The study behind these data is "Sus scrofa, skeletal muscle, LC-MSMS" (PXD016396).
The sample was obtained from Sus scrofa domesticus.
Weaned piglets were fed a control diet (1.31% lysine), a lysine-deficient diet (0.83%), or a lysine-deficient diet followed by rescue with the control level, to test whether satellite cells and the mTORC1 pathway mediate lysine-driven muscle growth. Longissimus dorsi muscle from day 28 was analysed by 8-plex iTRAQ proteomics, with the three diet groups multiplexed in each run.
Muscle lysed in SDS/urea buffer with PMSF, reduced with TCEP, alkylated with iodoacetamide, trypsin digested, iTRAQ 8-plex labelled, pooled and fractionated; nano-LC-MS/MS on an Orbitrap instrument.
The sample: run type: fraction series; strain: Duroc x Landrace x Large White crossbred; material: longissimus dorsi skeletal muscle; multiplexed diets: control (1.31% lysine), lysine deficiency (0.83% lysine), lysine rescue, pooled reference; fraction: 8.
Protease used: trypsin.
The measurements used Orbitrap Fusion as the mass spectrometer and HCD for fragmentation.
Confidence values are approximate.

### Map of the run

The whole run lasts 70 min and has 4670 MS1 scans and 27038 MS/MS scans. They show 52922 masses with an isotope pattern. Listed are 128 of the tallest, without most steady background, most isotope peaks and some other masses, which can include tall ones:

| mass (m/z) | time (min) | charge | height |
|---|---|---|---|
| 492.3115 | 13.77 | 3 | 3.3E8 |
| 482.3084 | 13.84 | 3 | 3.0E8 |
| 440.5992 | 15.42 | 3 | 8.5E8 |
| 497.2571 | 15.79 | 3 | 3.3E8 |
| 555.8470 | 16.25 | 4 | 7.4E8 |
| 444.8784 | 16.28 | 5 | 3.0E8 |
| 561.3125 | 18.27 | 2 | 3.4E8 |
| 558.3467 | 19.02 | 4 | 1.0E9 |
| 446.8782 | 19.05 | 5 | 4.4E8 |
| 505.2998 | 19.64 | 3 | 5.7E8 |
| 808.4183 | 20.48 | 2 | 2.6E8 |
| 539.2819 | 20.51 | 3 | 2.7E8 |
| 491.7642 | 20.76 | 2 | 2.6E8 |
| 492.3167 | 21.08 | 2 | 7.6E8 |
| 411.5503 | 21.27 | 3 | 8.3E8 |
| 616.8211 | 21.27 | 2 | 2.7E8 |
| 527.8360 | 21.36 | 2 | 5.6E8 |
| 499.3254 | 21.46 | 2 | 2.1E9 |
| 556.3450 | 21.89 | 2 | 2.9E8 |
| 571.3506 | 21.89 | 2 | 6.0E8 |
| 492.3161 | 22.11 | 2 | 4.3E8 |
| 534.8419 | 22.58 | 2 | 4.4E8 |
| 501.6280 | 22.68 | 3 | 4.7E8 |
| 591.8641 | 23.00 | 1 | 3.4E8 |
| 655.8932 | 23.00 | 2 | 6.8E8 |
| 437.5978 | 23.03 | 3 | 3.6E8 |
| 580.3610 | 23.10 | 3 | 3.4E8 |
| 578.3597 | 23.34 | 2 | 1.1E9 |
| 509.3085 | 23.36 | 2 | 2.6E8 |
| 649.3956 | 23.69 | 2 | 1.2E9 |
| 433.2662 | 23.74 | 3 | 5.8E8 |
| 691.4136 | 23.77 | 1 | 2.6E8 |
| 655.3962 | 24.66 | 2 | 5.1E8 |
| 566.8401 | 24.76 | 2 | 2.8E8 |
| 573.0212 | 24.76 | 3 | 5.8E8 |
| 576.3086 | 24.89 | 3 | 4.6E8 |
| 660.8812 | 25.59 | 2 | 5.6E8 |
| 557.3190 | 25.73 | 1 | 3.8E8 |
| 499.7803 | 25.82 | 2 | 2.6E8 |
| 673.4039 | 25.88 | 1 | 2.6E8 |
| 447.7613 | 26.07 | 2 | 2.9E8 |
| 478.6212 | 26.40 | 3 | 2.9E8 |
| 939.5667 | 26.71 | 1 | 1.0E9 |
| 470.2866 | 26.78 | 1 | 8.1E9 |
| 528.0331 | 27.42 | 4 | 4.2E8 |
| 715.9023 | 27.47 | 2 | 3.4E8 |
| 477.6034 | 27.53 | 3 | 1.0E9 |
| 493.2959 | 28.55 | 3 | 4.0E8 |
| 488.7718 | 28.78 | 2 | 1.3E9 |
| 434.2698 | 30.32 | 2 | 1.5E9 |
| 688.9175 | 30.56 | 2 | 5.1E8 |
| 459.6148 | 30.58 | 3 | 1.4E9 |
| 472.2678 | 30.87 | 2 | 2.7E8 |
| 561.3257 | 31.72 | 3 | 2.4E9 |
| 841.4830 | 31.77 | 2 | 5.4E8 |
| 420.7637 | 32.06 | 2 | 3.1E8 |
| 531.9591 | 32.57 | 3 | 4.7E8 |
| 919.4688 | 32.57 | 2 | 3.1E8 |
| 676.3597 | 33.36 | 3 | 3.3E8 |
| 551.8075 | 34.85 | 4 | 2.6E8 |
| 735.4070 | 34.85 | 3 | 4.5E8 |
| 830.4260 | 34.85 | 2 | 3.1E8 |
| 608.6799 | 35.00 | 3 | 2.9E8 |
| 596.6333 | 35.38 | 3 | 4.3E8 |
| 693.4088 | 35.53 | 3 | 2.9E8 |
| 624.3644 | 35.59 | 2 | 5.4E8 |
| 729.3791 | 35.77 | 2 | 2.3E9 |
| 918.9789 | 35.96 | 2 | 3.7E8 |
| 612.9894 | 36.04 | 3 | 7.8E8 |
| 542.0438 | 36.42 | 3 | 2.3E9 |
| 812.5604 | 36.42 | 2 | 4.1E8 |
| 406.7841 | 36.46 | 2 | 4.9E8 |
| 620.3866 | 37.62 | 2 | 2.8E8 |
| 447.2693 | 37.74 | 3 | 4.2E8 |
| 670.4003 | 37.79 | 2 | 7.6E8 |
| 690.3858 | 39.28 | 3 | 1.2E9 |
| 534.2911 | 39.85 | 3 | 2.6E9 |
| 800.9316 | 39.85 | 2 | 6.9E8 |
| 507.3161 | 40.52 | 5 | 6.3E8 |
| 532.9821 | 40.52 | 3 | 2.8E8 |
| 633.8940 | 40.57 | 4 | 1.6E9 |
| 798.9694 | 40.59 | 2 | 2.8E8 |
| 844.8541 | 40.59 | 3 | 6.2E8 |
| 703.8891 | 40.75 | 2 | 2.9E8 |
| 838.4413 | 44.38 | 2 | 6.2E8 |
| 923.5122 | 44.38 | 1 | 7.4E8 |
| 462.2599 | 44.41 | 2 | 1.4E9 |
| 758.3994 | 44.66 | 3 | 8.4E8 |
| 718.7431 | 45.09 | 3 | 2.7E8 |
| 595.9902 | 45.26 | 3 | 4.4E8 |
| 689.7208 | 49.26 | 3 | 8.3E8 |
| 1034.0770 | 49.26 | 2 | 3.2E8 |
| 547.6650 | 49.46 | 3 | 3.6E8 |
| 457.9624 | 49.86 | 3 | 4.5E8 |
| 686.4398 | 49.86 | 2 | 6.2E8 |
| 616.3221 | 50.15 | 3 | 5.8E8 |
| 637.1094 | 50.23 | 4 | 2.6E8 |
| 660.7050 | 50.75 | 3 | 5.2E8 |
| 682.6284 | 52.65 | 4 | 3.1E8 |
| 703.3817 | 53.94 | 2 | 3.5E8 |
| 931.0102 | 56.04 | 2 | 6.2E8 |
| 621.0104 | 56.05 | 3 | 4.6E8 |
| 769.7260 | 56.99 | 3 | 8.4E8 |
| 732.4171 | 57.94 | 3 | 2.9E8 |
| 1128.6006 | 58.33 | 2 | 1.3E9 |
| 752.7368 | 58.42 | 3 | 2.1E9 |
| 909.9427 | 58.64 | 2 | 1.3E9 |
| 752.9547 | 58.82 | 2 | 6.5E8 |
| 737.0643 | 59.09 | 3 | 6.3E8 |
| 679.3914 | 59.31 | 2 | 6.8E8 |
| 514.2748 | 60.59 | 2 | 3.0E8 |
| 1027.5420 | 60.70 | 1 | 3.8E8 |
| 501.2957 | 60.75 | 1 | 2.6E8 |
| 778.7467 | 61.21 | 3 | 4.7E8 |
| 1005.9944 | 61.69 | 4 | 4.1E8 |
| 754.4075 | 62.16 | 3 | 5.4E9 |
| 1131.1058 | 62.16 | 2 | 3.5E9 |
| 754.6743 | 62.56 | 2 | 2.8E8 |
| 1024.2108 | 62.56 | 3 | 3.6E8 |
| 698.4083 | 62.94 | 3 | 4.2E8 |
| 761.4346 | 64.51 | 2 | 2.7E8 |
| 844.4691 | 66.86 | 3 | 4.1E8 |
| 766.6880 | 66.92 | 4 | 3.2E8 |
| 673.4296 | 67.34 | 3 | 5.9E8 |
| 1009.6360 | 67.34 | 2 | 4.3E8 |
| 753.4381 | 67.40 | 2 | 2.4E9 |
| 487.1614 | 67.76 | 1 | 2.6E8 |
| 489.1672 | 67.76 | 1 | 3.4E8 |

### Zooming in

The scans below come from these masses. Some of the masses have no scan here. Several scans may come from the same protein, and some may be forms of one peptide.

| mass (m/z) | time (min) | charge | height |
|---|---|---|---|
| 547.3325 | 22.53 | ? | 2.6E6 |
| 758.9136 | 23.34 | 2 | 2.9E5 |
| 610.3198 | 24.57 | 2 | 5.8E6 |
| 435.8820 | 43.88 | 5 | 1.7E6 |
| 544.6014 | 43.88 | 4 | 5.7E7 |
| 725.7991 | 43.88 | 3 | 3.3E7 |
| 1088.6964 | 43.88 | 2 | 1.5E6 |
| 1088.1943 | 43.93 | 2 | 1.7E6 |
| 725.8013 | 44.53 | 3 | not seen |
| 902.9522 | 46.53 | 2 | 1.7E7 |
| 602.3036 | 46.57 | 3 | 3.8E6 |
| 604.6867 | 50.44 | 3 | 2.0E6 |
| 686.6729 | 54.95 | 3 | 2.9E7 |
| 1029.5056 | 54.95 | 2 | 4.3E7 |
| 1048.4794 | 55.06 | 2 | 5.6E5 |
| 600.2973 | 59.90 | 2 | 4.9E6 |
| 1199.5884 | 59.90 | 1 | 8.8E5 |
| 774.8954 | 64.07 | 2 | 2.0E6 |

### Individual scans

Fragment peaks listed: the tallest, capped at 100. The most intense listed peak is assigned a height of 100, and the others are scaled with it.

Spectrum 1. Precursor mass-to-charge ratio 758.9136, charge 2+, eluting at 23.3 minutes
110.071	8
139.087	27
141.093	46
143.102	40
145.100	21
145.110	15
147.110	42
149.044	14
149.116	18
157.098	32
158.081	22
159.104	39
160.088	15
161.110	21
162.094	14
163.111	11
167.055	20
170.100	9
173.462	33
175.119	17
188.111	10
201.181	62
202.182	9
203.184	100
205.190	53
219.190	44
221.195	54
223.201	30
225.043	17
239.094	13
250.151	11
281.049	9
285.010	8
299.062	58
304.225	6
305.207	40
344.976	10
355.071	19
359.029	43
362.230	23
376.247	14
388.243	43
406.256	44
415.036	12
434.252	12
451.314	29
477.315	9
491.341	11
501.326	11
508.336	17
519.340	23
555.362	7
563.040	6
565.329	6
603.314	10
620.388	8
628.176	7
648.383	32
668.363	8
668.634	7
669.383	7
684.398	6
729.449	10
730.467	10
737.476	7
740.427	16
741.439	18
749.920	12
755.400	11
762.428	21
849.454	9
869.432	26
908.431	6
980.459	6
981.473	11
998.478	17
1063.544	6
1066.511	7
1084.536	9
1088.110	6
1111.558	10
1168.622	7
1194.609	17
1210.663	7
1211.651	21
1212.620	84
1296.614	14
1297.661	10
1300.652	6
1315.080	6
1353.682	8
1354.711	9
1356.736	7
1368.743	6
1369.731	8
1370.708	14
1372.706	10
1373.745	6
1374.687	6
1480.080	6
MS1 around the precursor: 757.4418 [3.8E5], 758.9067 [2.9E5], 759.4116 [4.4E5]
Matches:
- (itraq8)-TLENSC(cam)GK(itraq8) (prob. 0.99)
Interpreted peaks:
406.26  b1
305.21  cleaved tag
648.38  b3
451.31  y1
869.43  y5
519.34  b2
762.43  b4
508.34  y2
998.48  y6
491.34  a2
755.40  y4
501.33  b2-H2O
1111.56  y7
849.45  b5
668.36  y3
620.39  a3
1066.51  b7
980.46  y6-H2O

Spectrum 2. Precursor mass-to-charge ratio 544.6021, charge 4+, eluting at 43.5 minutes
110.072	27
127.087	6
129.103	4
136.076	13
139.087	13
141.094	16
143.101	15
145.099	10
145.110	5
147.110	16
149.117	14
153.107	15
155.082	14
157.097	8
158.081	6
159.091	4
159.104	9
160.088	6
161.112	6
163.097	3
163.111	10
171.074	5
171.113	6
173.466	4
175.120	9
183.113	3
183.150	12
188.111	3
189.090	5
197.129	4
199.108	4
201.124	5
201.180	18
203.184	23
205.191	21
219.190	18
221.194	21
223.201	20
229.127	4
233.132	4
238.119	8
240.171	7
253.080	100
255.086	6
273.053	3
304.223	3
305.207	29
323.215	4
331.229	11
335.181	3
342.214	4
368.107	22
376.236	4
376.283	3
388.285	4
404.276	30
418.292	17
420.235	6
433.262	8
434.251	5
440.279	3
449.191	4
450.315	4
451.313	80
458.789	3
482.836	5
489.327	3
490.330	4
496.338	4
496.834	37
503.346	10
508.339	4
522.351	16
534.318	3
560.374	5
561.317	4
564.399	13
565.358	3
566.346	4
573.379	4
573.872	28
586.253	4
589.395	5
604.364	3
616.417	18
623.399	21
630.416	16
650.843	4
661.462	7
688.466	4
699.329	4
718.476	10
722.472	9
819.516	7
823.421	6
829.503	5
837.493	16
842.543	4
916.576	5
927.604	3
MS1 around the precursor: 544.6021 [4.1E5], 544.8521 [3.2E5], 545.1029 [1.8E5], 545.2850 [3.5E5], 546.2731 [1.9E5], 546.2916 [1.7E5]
Matches:
- (itraq8)-VVGK(itraq8)PGIPTGPIK(itraq8) (prob. 0.99)
Interpreted peaks:
451.31  y1
496.83  b4 2+
404.28  b1
573.87  b6 2+
630.42  b7 2+
564.40  y2
331.23  y3 2+
503.35  b2
718.48  y4
819.52  y5
661.46  y3
560.37  b3
589.40  internal VGK(itraq8)
916.58  y6
376.28  a1
458.79  y6 2+
565.36  b6-NH3 2+

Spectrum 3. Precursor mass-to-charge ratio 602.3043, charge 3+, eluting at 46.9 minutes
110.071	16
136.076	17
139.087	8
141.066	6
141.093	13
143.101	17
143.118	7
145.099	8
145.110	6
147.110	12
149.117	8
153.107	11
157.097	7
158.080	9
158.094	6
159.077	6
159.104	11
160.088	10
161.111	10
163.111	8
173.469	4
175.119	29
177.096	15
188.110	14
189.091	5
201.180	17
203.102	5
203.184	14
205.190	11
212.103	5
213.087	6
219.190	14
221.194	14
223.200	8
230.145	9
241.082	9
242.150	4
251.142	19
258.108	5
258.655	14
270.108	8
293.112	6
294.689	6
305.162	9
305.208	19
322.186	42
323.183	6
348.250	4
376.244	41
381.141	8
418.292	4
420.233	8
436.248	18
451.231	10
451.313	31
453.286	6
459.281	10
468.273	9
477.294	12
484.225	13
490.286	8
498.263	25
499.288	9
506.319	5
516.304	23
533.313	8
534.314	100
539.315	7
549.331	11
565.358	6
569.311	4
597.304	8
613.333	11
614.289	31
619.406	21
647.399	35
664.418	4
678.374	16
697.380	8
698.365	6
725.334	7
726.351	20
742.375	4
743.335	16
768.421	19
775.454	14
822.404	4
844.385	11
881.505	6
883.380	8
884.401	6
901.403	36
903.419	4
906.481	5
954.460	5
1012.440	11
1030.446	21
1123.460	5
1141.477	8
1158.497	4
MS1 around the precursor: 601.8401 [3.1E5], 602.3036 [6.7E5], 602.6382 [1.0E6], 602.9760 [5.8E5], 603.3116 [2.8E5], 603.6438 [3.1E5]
Matches:
- (itraq8)-ATGLQEGTEYEFR (prob. 0.99)
Interpreted peaks:
534.31  b3
322.19  y2
376.24  b1
901.40  y7
647.40  b4
614.29  y4
175.12  y1
516.30  b3-H2O
619.41  a4
1030.45  y8
136.08  Y immonium
743.34  y5
775.45  b5
477.29  b2
1012.44  y8-H2O
844.39  y6
459.28  b2-H2O
451.23  y3
305.16  y2-NH3
1141.48  y9-NH3
883.38  y7-H2O
725.33  y5-H2O
141.07  internal TG-H2O
159.08  internal TG
158.09  y1-NH3
293.11  internal EY
258.11  internal QE
506.32  a3
242.15  internal LQ
1158.50  y9
348.25  a1

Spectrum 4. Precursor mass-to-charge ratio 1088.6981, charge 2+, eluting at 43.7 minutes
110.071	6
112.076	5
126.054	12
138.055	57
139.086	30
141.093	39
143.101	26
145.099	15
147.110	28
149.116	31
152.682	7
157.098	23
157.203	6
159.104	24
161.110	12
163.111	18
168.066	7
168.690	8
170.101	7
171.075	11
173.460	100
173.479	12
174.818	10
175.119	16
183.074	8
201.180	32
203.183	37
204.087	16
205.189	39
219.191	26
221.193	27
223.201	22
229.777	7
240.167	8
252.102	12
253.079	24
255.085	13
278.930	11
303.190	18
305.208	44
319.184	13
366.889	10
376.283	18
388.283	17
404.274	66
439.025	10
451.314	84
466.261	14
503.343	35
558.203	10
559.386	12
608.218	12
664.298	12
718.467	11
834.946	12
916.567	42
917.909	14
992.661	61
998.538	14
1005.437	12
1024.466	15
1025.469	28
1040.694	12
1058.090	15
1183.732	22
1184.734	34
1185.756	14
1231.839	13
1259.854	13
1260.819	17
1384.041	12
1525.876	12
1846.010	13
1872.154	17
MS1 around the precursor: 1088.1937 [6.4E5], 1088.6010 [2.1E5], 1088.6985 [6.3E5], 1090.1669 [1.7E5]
Matches:
- (itraq8)-VVGK(itraq8)PGIPTGPIK(itraq8) selected as M+1 (prob. 0.99)
Interpreted peaks:
451.31  y1
404.27  b1
992.66  b4
305.21  cleaved tag
916.57  y6
503.34  b2
1184.73  y9 iso1
1183.73  y9
376.28  a1
466.26  internal PGIPT
718.47  y4

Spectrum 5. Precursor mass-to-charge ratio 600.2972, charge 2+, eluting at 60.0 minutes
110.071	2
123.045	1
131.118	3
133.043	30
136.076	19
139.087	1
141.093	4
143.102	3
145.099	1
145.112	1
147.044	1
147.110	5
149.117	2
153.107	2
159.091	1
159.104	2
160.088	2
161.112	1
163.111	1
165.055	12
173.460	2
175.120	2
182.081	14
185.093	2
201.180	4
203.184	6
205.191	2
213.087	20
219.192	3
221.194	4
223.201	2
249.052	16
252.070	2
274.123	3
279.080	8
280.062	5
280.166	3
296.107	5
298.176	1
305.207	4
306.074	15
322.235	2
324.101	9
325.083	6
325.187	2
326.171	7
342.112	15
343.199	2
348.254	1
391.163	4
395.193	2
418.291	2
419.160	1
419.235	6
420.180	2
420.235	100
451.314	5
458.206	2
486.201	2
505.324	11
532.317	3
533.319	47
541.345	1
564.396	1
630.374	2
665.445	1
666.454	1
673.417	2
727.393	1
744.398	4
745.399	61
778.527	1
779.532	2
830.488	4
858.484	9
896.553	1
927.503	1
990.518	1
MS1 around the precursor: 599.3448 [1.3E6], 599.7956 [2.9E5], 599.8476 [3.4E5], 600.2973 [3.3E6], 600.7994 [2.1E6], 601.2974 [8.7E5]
Matches:
- (itraq8)-DIPDLC(cam)Y (prob. 0.98)
Interpreted peaks:
420.24  b1
745.40  b4
533.32  b2
133.04  C(cam) immonium
213.09  internal PD
136.08  Y immonium
342.11  y2
182.08  y1
505.32  a2
324.10  y2-H2O
858.48  b5
326.17  internal IPD
830.49  a5
274.12  internal LC(cam)
185.09  internal PD-CO
486.20  internal PDLC(cam)
630.37  b3
727.39  b4-H2O

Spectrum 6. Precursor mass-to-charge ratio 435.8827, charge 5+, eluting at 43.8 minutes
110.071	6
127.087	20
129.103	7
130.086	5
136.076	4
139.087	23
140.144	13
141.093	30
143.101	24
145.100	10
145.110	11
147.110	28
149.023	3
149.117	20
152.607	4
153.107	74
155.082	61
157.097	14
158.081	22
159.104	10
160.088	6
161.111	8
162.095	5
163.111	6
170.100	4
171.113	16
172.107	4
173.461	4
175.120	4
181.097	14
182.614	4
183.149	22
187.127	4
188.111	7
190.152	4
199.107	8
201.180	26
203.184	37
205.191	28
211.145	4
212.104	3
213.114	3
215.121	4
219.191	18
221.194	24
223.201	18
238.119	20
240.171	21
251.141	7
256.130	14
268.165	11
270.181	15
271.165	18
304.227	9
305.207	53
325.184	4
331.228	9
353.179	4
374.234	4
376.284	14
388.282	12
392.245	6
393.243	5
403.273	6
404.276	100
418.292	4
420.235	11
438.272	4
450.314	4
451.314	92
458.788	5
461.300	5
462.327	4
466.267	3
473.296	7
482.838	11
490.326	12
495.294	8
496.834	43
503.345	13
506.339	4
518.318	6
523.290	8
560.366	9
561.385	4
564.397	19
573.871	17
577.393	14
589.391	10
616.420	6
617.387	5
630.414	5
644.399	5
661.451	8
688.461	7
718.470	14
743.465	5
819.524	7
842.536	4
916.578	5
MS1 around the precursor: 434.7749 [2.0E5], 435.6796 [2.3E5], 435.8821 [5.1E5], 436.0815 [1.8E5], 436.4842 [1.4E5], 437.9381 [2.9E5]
Same neutral mass as scan 2, in a different charge state and at about the same time. Shared peaks include that scan's y1, y2, y3, y3 2+, y4, y5, y6 and y6 2+.
Matches:
- (itraq8)-VVGK(itraq8)PGIPTGPIK(itraq8) (prob. 0.99)
Interpreted peaks:
404.28  b1
451.31  y1
305.21  cleaved tag
496.83  b4 2+
564.40  y2
573.87  b6 2+
718.47  y4
376.28  a1
503.35  b2
268.17  internal PGI
589.39  internal VGK(itraq8)
560.37  b3
331.23  y3 2+
661.45  y3
819.52  y5
916.58  y6
458.79  y6 2+
644.40  internal GK(itraq8)PG
630.41  b7 2+
353.18  internal PTGP

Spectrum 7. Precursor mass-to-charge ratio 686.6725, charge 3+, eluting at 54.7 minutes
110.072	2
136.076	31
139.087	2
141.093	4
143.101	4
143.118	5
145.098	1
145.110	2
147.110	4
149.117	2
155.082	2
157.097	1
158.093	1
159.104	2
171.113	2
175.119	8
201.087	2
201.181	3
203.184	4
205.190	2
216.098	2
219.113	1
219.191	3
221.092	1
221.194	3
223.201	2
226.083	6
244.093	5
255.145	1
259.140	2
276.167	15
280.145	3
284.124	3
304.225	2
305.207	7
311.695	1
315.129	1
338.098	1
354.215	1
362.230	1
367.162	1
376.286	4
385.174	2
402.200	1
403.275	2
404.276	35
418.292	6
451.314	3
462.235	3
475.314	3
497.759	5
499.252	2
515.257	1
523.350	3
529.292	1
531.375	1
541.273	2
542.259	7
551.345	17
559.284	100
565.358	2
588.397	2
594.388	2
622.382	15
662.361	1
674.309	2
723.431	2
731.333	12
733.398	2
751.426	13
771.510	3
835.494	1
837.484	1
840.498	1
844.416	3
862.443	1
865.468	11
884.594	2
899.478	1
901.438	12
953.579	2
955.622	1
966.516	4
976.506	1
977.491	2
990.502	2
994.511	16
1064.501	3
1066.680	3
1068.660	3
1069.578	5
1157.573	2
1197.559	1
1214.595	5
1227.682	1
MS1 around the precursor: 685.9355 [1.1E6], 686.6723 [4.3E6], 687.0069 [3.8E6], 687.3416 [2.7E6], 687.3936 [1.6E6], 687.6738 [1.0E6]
Matches:
- (itraq8)-VFAENEYGIGDPGETR (prob. 0.99)
Interpreted peaks:
559.28  y5
404.28  b1
136.08  Y immonium
551.35  b2
994.51  b6
276.17  y2
622.38  b3
751.43  b4
731.33  y7
901.44  y9
865.47  b5
175.12  y1
542.26  y5-NH3
226.08  internal EN-H2O
244.09  internal EN
143.12  internal GI-CO
1214.60  b8
376.29  a1
966.52  a6
1064.50  y10
284.12  internal PGE
523.35  a2
462.24  y4
280.15  y5 2+
844.42  y8
171.11  internal GI
155.08  internal PG
674.31  y6
723.43  a4
594.39  a3
541.27  y5-H2O
201.09  internal AE
1157.57  b7
385.17  internal PGET
259.14  y2-NH3
977.49  b6-NH3
216.10  internal EN-CO
158.09  y1-NH3
1197.56  b8-NH3
315.13  internal AEN
219.11  internal FA
976.51  b6-H2O
221.09  internal YG

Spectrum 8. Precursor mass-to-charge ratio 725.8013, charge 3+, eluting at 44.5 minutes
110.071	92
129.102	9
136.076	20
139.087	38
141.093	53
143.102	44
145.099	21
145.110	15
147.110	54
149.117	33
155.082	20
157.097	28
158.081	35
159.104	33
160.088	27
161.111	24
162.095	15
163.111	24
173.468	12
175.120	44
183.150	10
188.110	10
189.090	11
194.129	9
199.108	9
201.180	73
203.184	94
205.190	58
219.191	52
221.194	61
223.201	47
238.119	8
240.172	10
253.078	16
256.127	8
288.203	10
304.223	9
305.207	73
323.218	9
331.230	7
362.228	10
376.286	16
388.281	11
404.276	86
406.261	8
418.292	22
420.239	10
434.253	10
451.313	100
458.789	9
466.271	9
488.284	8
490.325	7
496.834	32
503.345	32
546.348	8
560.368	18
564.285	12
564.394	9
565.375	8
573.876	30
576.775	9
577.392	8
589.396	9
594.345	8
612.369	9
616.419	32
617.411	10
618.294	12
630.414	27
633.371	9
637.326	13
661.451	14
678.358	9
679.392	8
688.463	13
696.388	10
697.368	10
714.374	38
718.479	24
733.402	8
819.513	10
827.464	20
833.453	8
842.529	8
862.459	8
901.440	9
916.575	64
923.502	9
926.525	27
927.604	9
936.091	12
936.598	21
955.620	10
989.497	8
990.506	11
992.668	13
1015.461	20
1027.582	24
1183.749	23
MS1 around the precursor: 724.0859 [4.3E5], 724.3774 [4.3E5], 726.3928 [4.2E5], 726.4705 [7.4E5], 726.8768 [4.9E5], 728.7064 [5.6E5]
Same neutral mass as scan 2, at another charge. The peaks in common include scan 2's y1, y2, y3, y3 2+, y4, y5, y6 and y6 2+.
Matches:
- (itraq8)-VVGK(itraq8)PGIPTGPIK(itraq8) (prob. 0.99)
Interpreted peaks:
451.31  y1
404.28  b1
916.58  y6
503.35  b2
496.83  b4 2+
573.88  b6 2+
630.41  b7 2+
718.48  y4
1183.75  y9
560.37  b3
376.29  a1
661.45  y3
992.67  b4
819.51  y5
458.79  y6 2+
589.40  internal VGK(itraq8)
564.39  y2
238.12  internal PTG-H2O
256.13  internal PTG
331.23  y3 2+

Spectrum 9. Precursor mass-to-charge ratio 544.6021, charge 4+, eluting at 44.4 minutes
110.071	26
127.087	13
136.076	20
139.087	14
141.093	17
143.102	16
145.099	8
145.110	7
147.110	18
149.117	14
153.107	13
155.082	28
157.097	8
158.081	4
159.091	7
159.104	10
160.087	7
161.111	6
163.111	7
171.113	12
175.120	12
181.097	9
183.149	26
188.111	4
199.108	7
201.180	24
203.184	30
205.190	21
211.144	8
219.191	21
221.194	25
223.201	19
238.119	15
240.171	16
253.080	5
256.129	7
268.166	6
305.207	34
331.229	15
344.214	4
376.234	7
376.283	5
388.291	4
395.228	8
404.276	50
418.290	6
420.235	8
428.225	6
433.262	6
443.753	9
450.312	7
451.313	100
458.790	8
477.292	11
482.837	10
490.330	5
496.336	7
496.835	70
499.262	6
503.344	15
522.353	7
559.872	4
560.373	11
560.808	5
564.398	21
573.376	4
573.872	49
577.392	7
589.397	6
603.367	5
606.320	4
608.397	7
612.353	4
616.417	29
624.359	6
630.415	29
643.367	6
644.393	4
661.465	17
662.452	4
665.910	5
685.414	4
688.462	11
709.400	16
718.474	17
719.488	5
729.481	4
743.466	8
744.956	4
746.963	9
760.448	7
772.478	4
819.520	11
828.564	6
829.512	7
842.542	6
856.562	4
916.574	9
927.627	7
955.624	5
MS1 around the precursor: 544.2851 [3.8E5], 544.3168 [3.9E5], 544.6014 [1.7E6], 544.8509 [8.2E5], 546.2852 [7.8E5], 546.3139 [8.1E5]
The same precursor as scan 2. Recurring here: that scan's b7 2+, y1, y2, y3 2+, y4, y5, y6 and y6 2+.
Matches:
- (itraq8)-VVGK(itraq8)PGIPTGPIK(itraq8) (prob. 0.99)
Interpreted peaks:
451.31  y1
496.84  b4 2+
404.28  b1
573.87  b6 2+
630.42  b7 2+
564.40  y2
718.47  y4
238.12  internal PTG-H2O
331.23  y3 2+
503.34  b2
819.52  y5
560.37  b3
916.57  y6
458.79  y6 2+
256.13  internal PTG
589.40  internal VGK(itraq8)
268.17  internal PGI
376.28  a1

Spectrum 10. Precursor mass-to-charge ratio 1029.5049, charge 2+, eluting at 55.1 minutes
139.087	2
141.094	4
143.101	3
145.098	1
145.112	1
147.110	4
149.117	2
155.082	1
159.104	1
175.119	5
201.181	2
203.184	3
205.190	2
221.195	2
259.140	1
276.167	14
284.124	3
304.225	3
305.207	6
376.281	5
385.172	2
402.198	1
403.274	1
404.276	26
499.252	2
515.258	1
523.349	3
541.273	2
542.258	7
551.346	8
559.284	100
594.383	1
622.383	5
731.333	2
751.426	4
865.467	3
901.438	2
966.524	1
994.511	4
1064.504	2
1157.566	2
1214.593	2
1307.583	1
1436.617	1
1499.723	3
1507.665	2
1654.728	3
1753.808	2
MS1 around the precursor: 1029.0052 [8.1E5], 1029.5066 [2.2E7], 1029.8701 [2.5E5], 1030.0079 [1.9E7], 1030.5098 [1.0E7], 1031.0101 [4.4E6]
Same neutral mass as scan 7, in a different charge state and at about the same time. Shared peaks include scan 7's b7, b8, y1, y2, y5, y7, y9 and y10.
Matches:
- (itraq8)-VFAENEYGIGDPGETR (prob. 0.99)
Interpreted peaks:
559.28  y5
404.28  b1
276.17  y2
551.35  b2
542.26  y5-NH3
622.38  b3
175.12  y1
376.28  a1
994.51  b6
751.43  b4
865.47  b5
523.35  a2
1654.73  y15
284.12  internal PGE
1499.72  b11
1064.50  y10
1214.59  b8
901.44  y9
541.27  y5-H2O
385.17  internal PGET
1507.67  y14
1157.57  b7
731.33  y7
1307.58  y12
259.14  y2-NH3
594.38  a3
155.08  internal PG
1436.62  y13

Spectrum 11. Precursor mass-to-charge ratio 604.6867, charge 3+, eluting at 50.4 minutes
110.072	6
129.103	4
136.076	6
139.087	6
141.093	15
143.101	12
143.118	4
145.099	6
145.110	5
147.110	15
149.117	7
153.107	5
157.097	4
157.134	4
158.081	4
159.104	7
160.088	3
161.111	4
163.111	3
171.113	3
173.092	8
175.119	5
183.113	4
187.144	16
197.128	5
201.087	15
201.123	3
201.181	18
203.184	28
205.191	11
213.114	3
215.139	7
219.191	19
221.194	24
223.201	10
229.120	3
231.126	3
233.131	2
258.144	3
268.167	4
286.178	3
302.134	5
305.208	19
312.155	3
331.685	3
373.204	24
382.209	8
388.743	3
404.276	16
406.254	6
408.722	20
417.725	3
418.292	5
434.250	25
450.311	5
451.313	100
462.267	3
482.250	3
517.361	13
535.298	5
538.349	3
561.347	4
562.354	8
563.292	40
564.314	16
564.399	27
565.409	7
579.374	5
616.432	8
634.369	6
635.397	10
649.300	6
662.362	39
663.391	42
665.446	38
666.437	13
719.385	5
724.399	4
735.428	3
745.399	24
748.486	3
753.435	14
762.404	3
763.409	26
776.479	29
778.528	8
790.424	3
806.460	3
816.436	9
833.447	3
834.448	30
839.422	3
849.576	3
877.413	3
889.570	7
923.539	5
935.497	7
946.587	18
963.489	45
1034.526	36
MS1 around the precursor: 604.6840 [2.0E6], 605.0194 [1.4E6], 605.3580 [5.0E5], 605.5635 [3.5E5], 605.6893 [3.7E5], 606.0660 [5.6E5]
Matches:
- (itraq8)-EEVTAEAITLK(itraq8) (prob. 0.99)
Interpreted peaks:
451.31  y1
963.49  b6
563.29  b2
662.36  b3
665.45  y3
1034.53  b7
834.45  b5
564.40  y2
763.41  b4
434.25  b1
745.40  b4-H2O
187.14  internal IT-CO
201.09  internal AE
816.44  b5-H2O
173.09  internal TA
778.53  y4
215.14  internal IT
935.50  a6
634.37  a3
406.25  a1
302.13  internal TAE
197.13  internal IT-H2O
535.30  a2
183.11  internal VT-H2O
201.12  internal VT

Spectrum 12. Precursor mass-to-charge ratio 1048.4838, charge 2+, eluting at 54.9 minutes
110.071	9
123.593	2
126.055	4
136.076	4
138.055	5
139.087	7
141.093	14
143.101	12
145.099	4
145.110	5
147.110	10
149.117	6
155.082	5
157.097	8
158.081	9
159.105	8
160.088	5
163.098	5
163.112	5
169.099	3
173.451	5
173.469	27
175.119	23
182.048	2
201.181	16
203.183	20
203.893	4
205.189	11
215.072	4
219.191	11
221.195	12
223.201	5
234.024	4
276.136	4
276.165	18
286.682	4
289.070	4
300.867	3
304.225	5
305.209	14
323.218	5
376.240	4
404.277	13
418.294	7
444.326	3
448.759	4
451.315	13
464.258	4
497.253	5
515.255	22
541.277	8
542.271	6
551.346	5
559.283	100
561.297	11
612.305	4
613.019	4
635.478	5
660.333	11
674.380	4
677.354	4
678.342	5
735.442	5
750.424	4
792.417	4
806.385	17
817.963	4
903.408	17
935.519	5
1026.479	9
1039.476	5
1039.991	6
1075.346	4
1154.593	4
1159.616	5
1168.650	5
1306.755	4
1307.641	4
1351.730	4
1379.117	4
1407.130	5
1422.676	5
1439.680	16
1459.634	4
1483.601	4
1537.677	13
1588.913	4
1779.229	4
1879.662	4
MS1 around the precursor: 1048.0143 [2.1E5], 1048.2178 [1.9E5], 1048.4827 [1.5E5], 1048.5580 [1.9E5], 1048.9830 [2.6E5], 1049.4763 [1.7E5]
Matches:
- (itraq8)-VFAENEYGIGDPGETR, carrying a calcium ion in place of two protons (+37.947 Da) at an undetermined site (prob. 0.40)
Interpreted peaks:
559.28  y5
175.12  y1
276.17  y2
903.41  b5
305.21  cleaved tag
404.28  b1
1537.68  b11
541.28  y5-H2O
1422.68  b10
1039.48  parent-H2O 2+
551.35  b2
136.08  Y immonium

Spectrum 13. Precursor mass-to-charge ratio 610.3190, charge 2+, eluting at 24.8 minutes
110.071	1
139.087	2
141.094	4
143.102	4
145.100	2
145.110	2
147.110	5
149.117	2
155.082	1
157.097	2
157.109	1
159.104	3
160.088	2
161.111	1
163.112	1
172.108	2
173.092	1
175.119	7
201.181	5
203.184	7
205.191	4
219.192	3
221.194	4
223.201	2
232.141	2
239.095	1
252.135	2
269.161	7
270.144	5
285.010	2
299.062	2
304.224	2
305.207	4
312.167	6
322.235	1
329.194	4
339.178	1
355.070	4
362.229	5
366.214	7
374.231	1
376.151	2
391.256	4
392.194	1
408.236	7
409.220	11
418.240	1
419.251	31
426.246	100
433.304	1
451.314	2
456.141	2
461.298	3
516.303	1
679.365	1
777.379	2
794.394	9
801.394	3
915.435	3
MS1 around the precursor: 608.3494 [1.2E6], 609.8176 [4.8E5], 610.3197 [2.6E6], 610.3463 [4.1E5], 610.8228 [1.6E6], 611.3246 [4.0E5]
Matches:
- (itraq8)-NPYDPPGR (prob. 0.99)
Interpreted peaks:
426.25  y4
419.25  b1
409.22  y4-NH3
794.39  b4
408.24  y4-H2O
175.12  y1
312.17  y3-NH3
329.19  y3
391.26  a1
801.39  y7
777.38  b4-NH3
232.14  y2
376.15  internal PYD
252.14  internal PPG
516.30  b2
157.11  y1-H2O
679.37  b3
155.08  internal PG
392.19  y7-H2O 2+

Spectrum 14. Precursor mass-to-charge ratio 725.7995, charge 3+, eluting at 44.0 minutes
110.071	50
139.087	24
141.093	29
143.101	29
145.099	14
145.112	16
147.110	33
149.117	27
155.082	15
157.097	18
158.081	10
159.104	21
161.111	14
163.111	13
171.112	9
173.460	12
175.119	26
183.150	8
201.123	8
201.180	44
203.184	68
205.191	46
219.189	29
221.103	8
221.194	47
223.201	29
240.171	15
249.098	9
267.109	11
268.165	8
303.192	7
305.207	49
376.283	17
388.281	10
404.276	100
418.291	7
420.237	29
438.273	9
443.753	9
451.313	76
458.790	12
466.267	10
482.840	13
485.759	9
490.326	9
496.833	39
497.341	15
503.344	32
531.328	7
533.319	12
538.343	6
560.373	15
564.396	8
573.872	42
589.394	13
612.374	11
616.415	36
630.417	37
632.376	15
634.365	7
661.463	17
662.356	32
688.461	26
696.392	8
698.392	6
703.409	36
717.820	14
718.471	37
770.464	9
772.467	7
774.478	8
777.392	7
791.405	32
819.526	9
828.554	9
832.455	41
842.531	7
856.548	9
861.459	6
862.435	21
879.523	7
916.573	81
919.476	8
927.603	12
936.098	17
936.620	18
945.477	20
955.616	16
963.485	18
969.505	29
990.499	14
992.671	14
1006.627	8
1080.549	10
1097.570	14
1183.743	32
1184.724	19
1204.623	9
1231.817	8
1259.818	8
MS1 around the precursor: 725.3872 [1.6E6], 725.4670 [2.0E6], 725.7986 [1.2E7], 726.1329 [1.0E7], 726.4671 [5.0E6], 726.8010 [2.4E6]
Same neutral mass as scan 6, at another charge and at about the same time. The peaks in common include that scan's b7 2+, y1, y2, y3, y4, y5, y6 and y6 2+.
Matches:
- (itraq8)-VVGK(itraq8)PGIPTGPIK(itraq8) (prob. 0.99)
Interpreted peaks:
404.28  b1
916.57  y6
451.31  y1
573.87  b6 2+
496.83  b4 2+
718.47  y4
630.42  b7 2+
503.34  b2
1183.74  y9
661.46  y3
376.28  a1
560.37  b3
992.67  b4
589.39  internal VGK(itraq8)
458.79  y6 2+
466.27  internal PGIPT
819.53  y5
1259.82  b7
268.17  internal PGI
564.40  y2

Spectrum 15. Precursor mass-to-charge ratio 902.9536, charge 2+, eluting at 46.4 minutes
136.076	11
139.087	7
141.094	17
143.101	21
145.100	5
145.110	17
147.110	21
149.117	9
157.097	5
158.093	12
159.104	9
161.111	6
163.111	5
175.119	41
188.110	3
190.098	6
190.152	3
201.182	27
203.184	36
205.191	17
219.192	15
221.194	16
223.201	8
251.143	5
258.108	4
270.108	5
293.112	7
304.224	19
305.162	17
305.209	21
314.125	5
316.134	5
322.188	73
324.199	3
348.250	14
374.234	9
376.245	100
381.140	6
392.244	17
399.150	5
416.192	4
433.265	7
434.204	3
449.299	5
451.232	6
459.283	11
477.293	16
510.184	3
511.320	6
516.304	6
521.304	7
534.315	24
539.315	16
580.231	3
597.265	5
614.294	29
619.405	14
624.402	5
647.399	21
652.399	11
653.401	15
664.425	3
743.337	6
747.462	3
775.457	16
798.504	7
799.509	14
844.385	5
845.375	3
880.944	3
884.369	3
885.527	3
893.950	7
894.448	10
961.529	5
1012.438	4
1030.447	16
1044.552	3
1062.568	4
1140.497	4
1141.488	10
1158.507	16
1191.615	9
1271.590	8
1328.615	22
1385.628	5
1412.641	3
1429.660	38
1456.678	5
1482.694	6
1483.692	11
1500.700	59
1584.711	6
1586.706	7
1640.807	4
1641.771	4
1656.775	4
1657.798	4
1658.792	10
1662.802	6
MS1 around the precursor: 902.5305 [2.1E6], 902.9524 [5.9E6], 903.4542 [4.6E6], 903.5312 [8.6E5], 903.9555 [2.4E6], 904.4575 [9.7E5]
The same neutral mass as scan 3, in a different charge state. The peaks in common include scan 3's y1, y2, y3, y4, y5, y6, y8 and y9.
Matches:
- (itraq8)-ATGLQEGTEYEFR (prob. 0.99)
Interpreted peaks:
322.19  y2
175.12  y1
1429.66  y12
614.29  y4
534.32  b3
1328.62  y11
647.40  b4
305.16  y2-NH3
775.46  b5
477.29  b2
1030.45  y8
1158.51  y9
619.41  a4
158.09  y1-NH3
459.28  b2-H2O
136.08  Y immonium
894.45  parent-NH3 2+
1141.49  y9-NH3
1191.62  b9
1271.59  y10
893.95  parent-H2O 2+
293.11  internal EY
516.30  b3-H2O
743.34  y5
451.23  y3
597.27  y4-NH3
844.39  y6
449.30  a2
961.53  b7
1012.44  y8-H2O
258.11  internal QE
1140.50  y9-H2O
1062.57  b8
747.46  a5
1412.64  y12-NH3
434.20  y3-NH3

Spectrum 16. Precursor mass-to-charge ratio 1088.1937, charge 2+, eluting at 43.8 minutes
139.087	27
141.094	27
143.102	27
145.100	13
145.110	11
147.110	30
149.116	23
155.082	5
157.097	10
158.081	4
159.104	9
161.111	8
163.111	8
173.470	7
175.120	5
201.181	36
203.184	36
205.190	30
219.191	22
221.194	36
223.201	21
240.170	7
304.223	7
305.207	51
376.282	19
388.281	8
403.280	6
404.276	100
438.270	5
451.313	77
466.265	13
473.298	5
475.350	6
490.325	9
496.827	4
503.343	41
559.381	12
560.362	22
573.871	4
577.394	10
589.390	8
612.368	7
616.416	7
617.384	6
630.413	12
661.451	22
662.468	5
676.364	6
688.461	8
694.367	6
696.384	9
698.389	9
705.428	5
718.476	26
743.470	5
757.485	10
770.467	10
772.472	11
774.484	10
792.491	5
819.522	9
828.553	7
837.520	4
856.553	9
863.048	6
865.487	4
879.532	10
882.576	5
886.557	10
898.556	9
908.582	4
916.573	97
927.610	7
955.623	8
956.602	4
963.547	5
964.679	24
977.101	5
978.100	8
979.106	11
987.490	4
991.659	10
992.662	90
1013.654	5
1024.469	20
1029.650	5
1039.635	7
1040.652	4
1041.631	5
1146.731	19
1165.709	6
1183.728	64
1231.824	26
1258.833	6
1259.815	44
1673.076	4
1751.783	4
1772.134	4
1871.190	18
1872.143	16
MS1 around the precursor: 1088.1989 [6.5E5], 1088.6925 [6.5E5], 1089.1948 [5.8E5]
The same neutral mass as scan 14, at another charge and at about the same time. Recurring here: scan 14's b7, b7 2+, y1, y3, y4, y5, y6 and y9.
Matches:
- (itraq8)-VVGK(itraq8)PGIPTGPIK(itraq8) (prob. 0.99)
Interpreted peaks:
404.28  b1
916.57  y6
992.66  b4
451.31  y1
1183.73  y9
305.21  cleaved tag
1259.82  b7
503.34  b2
718.48  y4
1231.82  a7
661.45  y3
560.36  b3
376.28  a1
1146.73  b6
466.27  internal PGIPT
630.41  b7 2+
157.10  internal VG
886.56  y12 2+
898.56  y6-H2O
490.33  internal GK(itraq8)
819.52  y5
589.39  internal VGK(itraq8)
1165.71  y9-H2O
475.35  a2
863.05  b12 2+
155.08  internal PG
1029.65  y7
1772.13  y12
573.87  b6 2+

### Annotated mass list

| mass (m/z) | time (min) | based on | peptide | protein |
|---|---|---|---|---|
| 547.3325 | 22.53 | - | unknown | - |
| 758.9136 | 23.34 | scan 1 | (itraq8)-TLENSC(cam)GK(itraq8) | Titin (A0A480SN35) |
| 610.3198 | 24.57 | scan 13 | (itraq8)-NPYDPPGR | Titin (A0A480SN35) |
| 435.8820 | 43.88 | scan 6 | (itraq8)-VVGK(itraq8)PGIPTGPIK(itraq8) | Titin (A0A480SN35) |
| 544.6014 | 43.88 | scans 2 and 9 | (itraq8)-VVGK(itraq8)PGIPTGPIK(itraq8) | Titin (A0A480SN35) |
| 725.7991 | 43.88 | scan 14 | (itraq8)-VVGK(itraq8)PGIPTGPIK(itraq8) | Titin (A0A480SN35) |
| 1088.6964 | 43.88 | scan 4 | (itraq8)-VVGK(itraq8)PGIPTGPIK(itraq8) selected as M+1 | Titin (A0A480SN35) |
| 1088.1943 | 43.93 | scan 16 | (itraq8)-VVGK(itraq8)PGIPTGPIK(itraq8) | Titin (A0A480SN35) |
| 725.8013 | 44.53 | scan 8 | (itraq8)-VVGK(itraq8)PGIPTGPIK(itraq8) | Titin (A0A480SN35) |
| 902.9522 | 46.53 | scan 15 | (itraq8)-ATGLQEGTEYEFR | Titin (A0A480SN35) |
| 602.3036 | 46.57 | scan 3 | (itraq8)-ATGLQEGTEYEFR | Titin (A0A480SN35) |
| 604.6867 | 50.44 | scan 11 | (itraq8)-EEVTAEAITLK(itraq8) | Titin (A0A480SN35) |
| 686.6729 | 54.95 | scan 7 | (itraq8)-VFAENEYGIGDPGETR | Titin (A0A480SN35) |
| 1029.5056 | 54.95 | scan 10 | (itraq8)-VFAENEYGIGDPGETR | Titin (A0A480SN35) |
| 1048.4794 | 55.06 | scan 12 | (itraq8)-VFAENEYGIGDPGETR + a calcium ion in place of two protons (+37.947 Da) (site open) (only a guess) | Titin (A0A480SN35), if the peptide is right |
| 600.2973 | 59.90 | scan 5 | (itraq8)-DIPDLC(cam)Y | Titin (A0A480SN35) |
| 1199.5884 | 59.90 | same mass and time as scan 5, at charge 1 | (itraq8)-DIPDLC(cam)Y | Titin (A0A480SN35) |
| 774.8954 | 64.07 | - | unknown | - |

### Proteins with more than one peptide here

- Scans 1, 2, 3, 4, 5, 6, 7, 8, 9, 10, 11, 13, 14, 15 and 16: 7 peptides of Titin (A0A480SN35). These scans cover residues 14258-14265, 14324-14336, 14542-14549, 14635-14650, 14761-14767, 14847-14859 and 14861-14871 of its 28113 residues. Scan 12 may belong here too.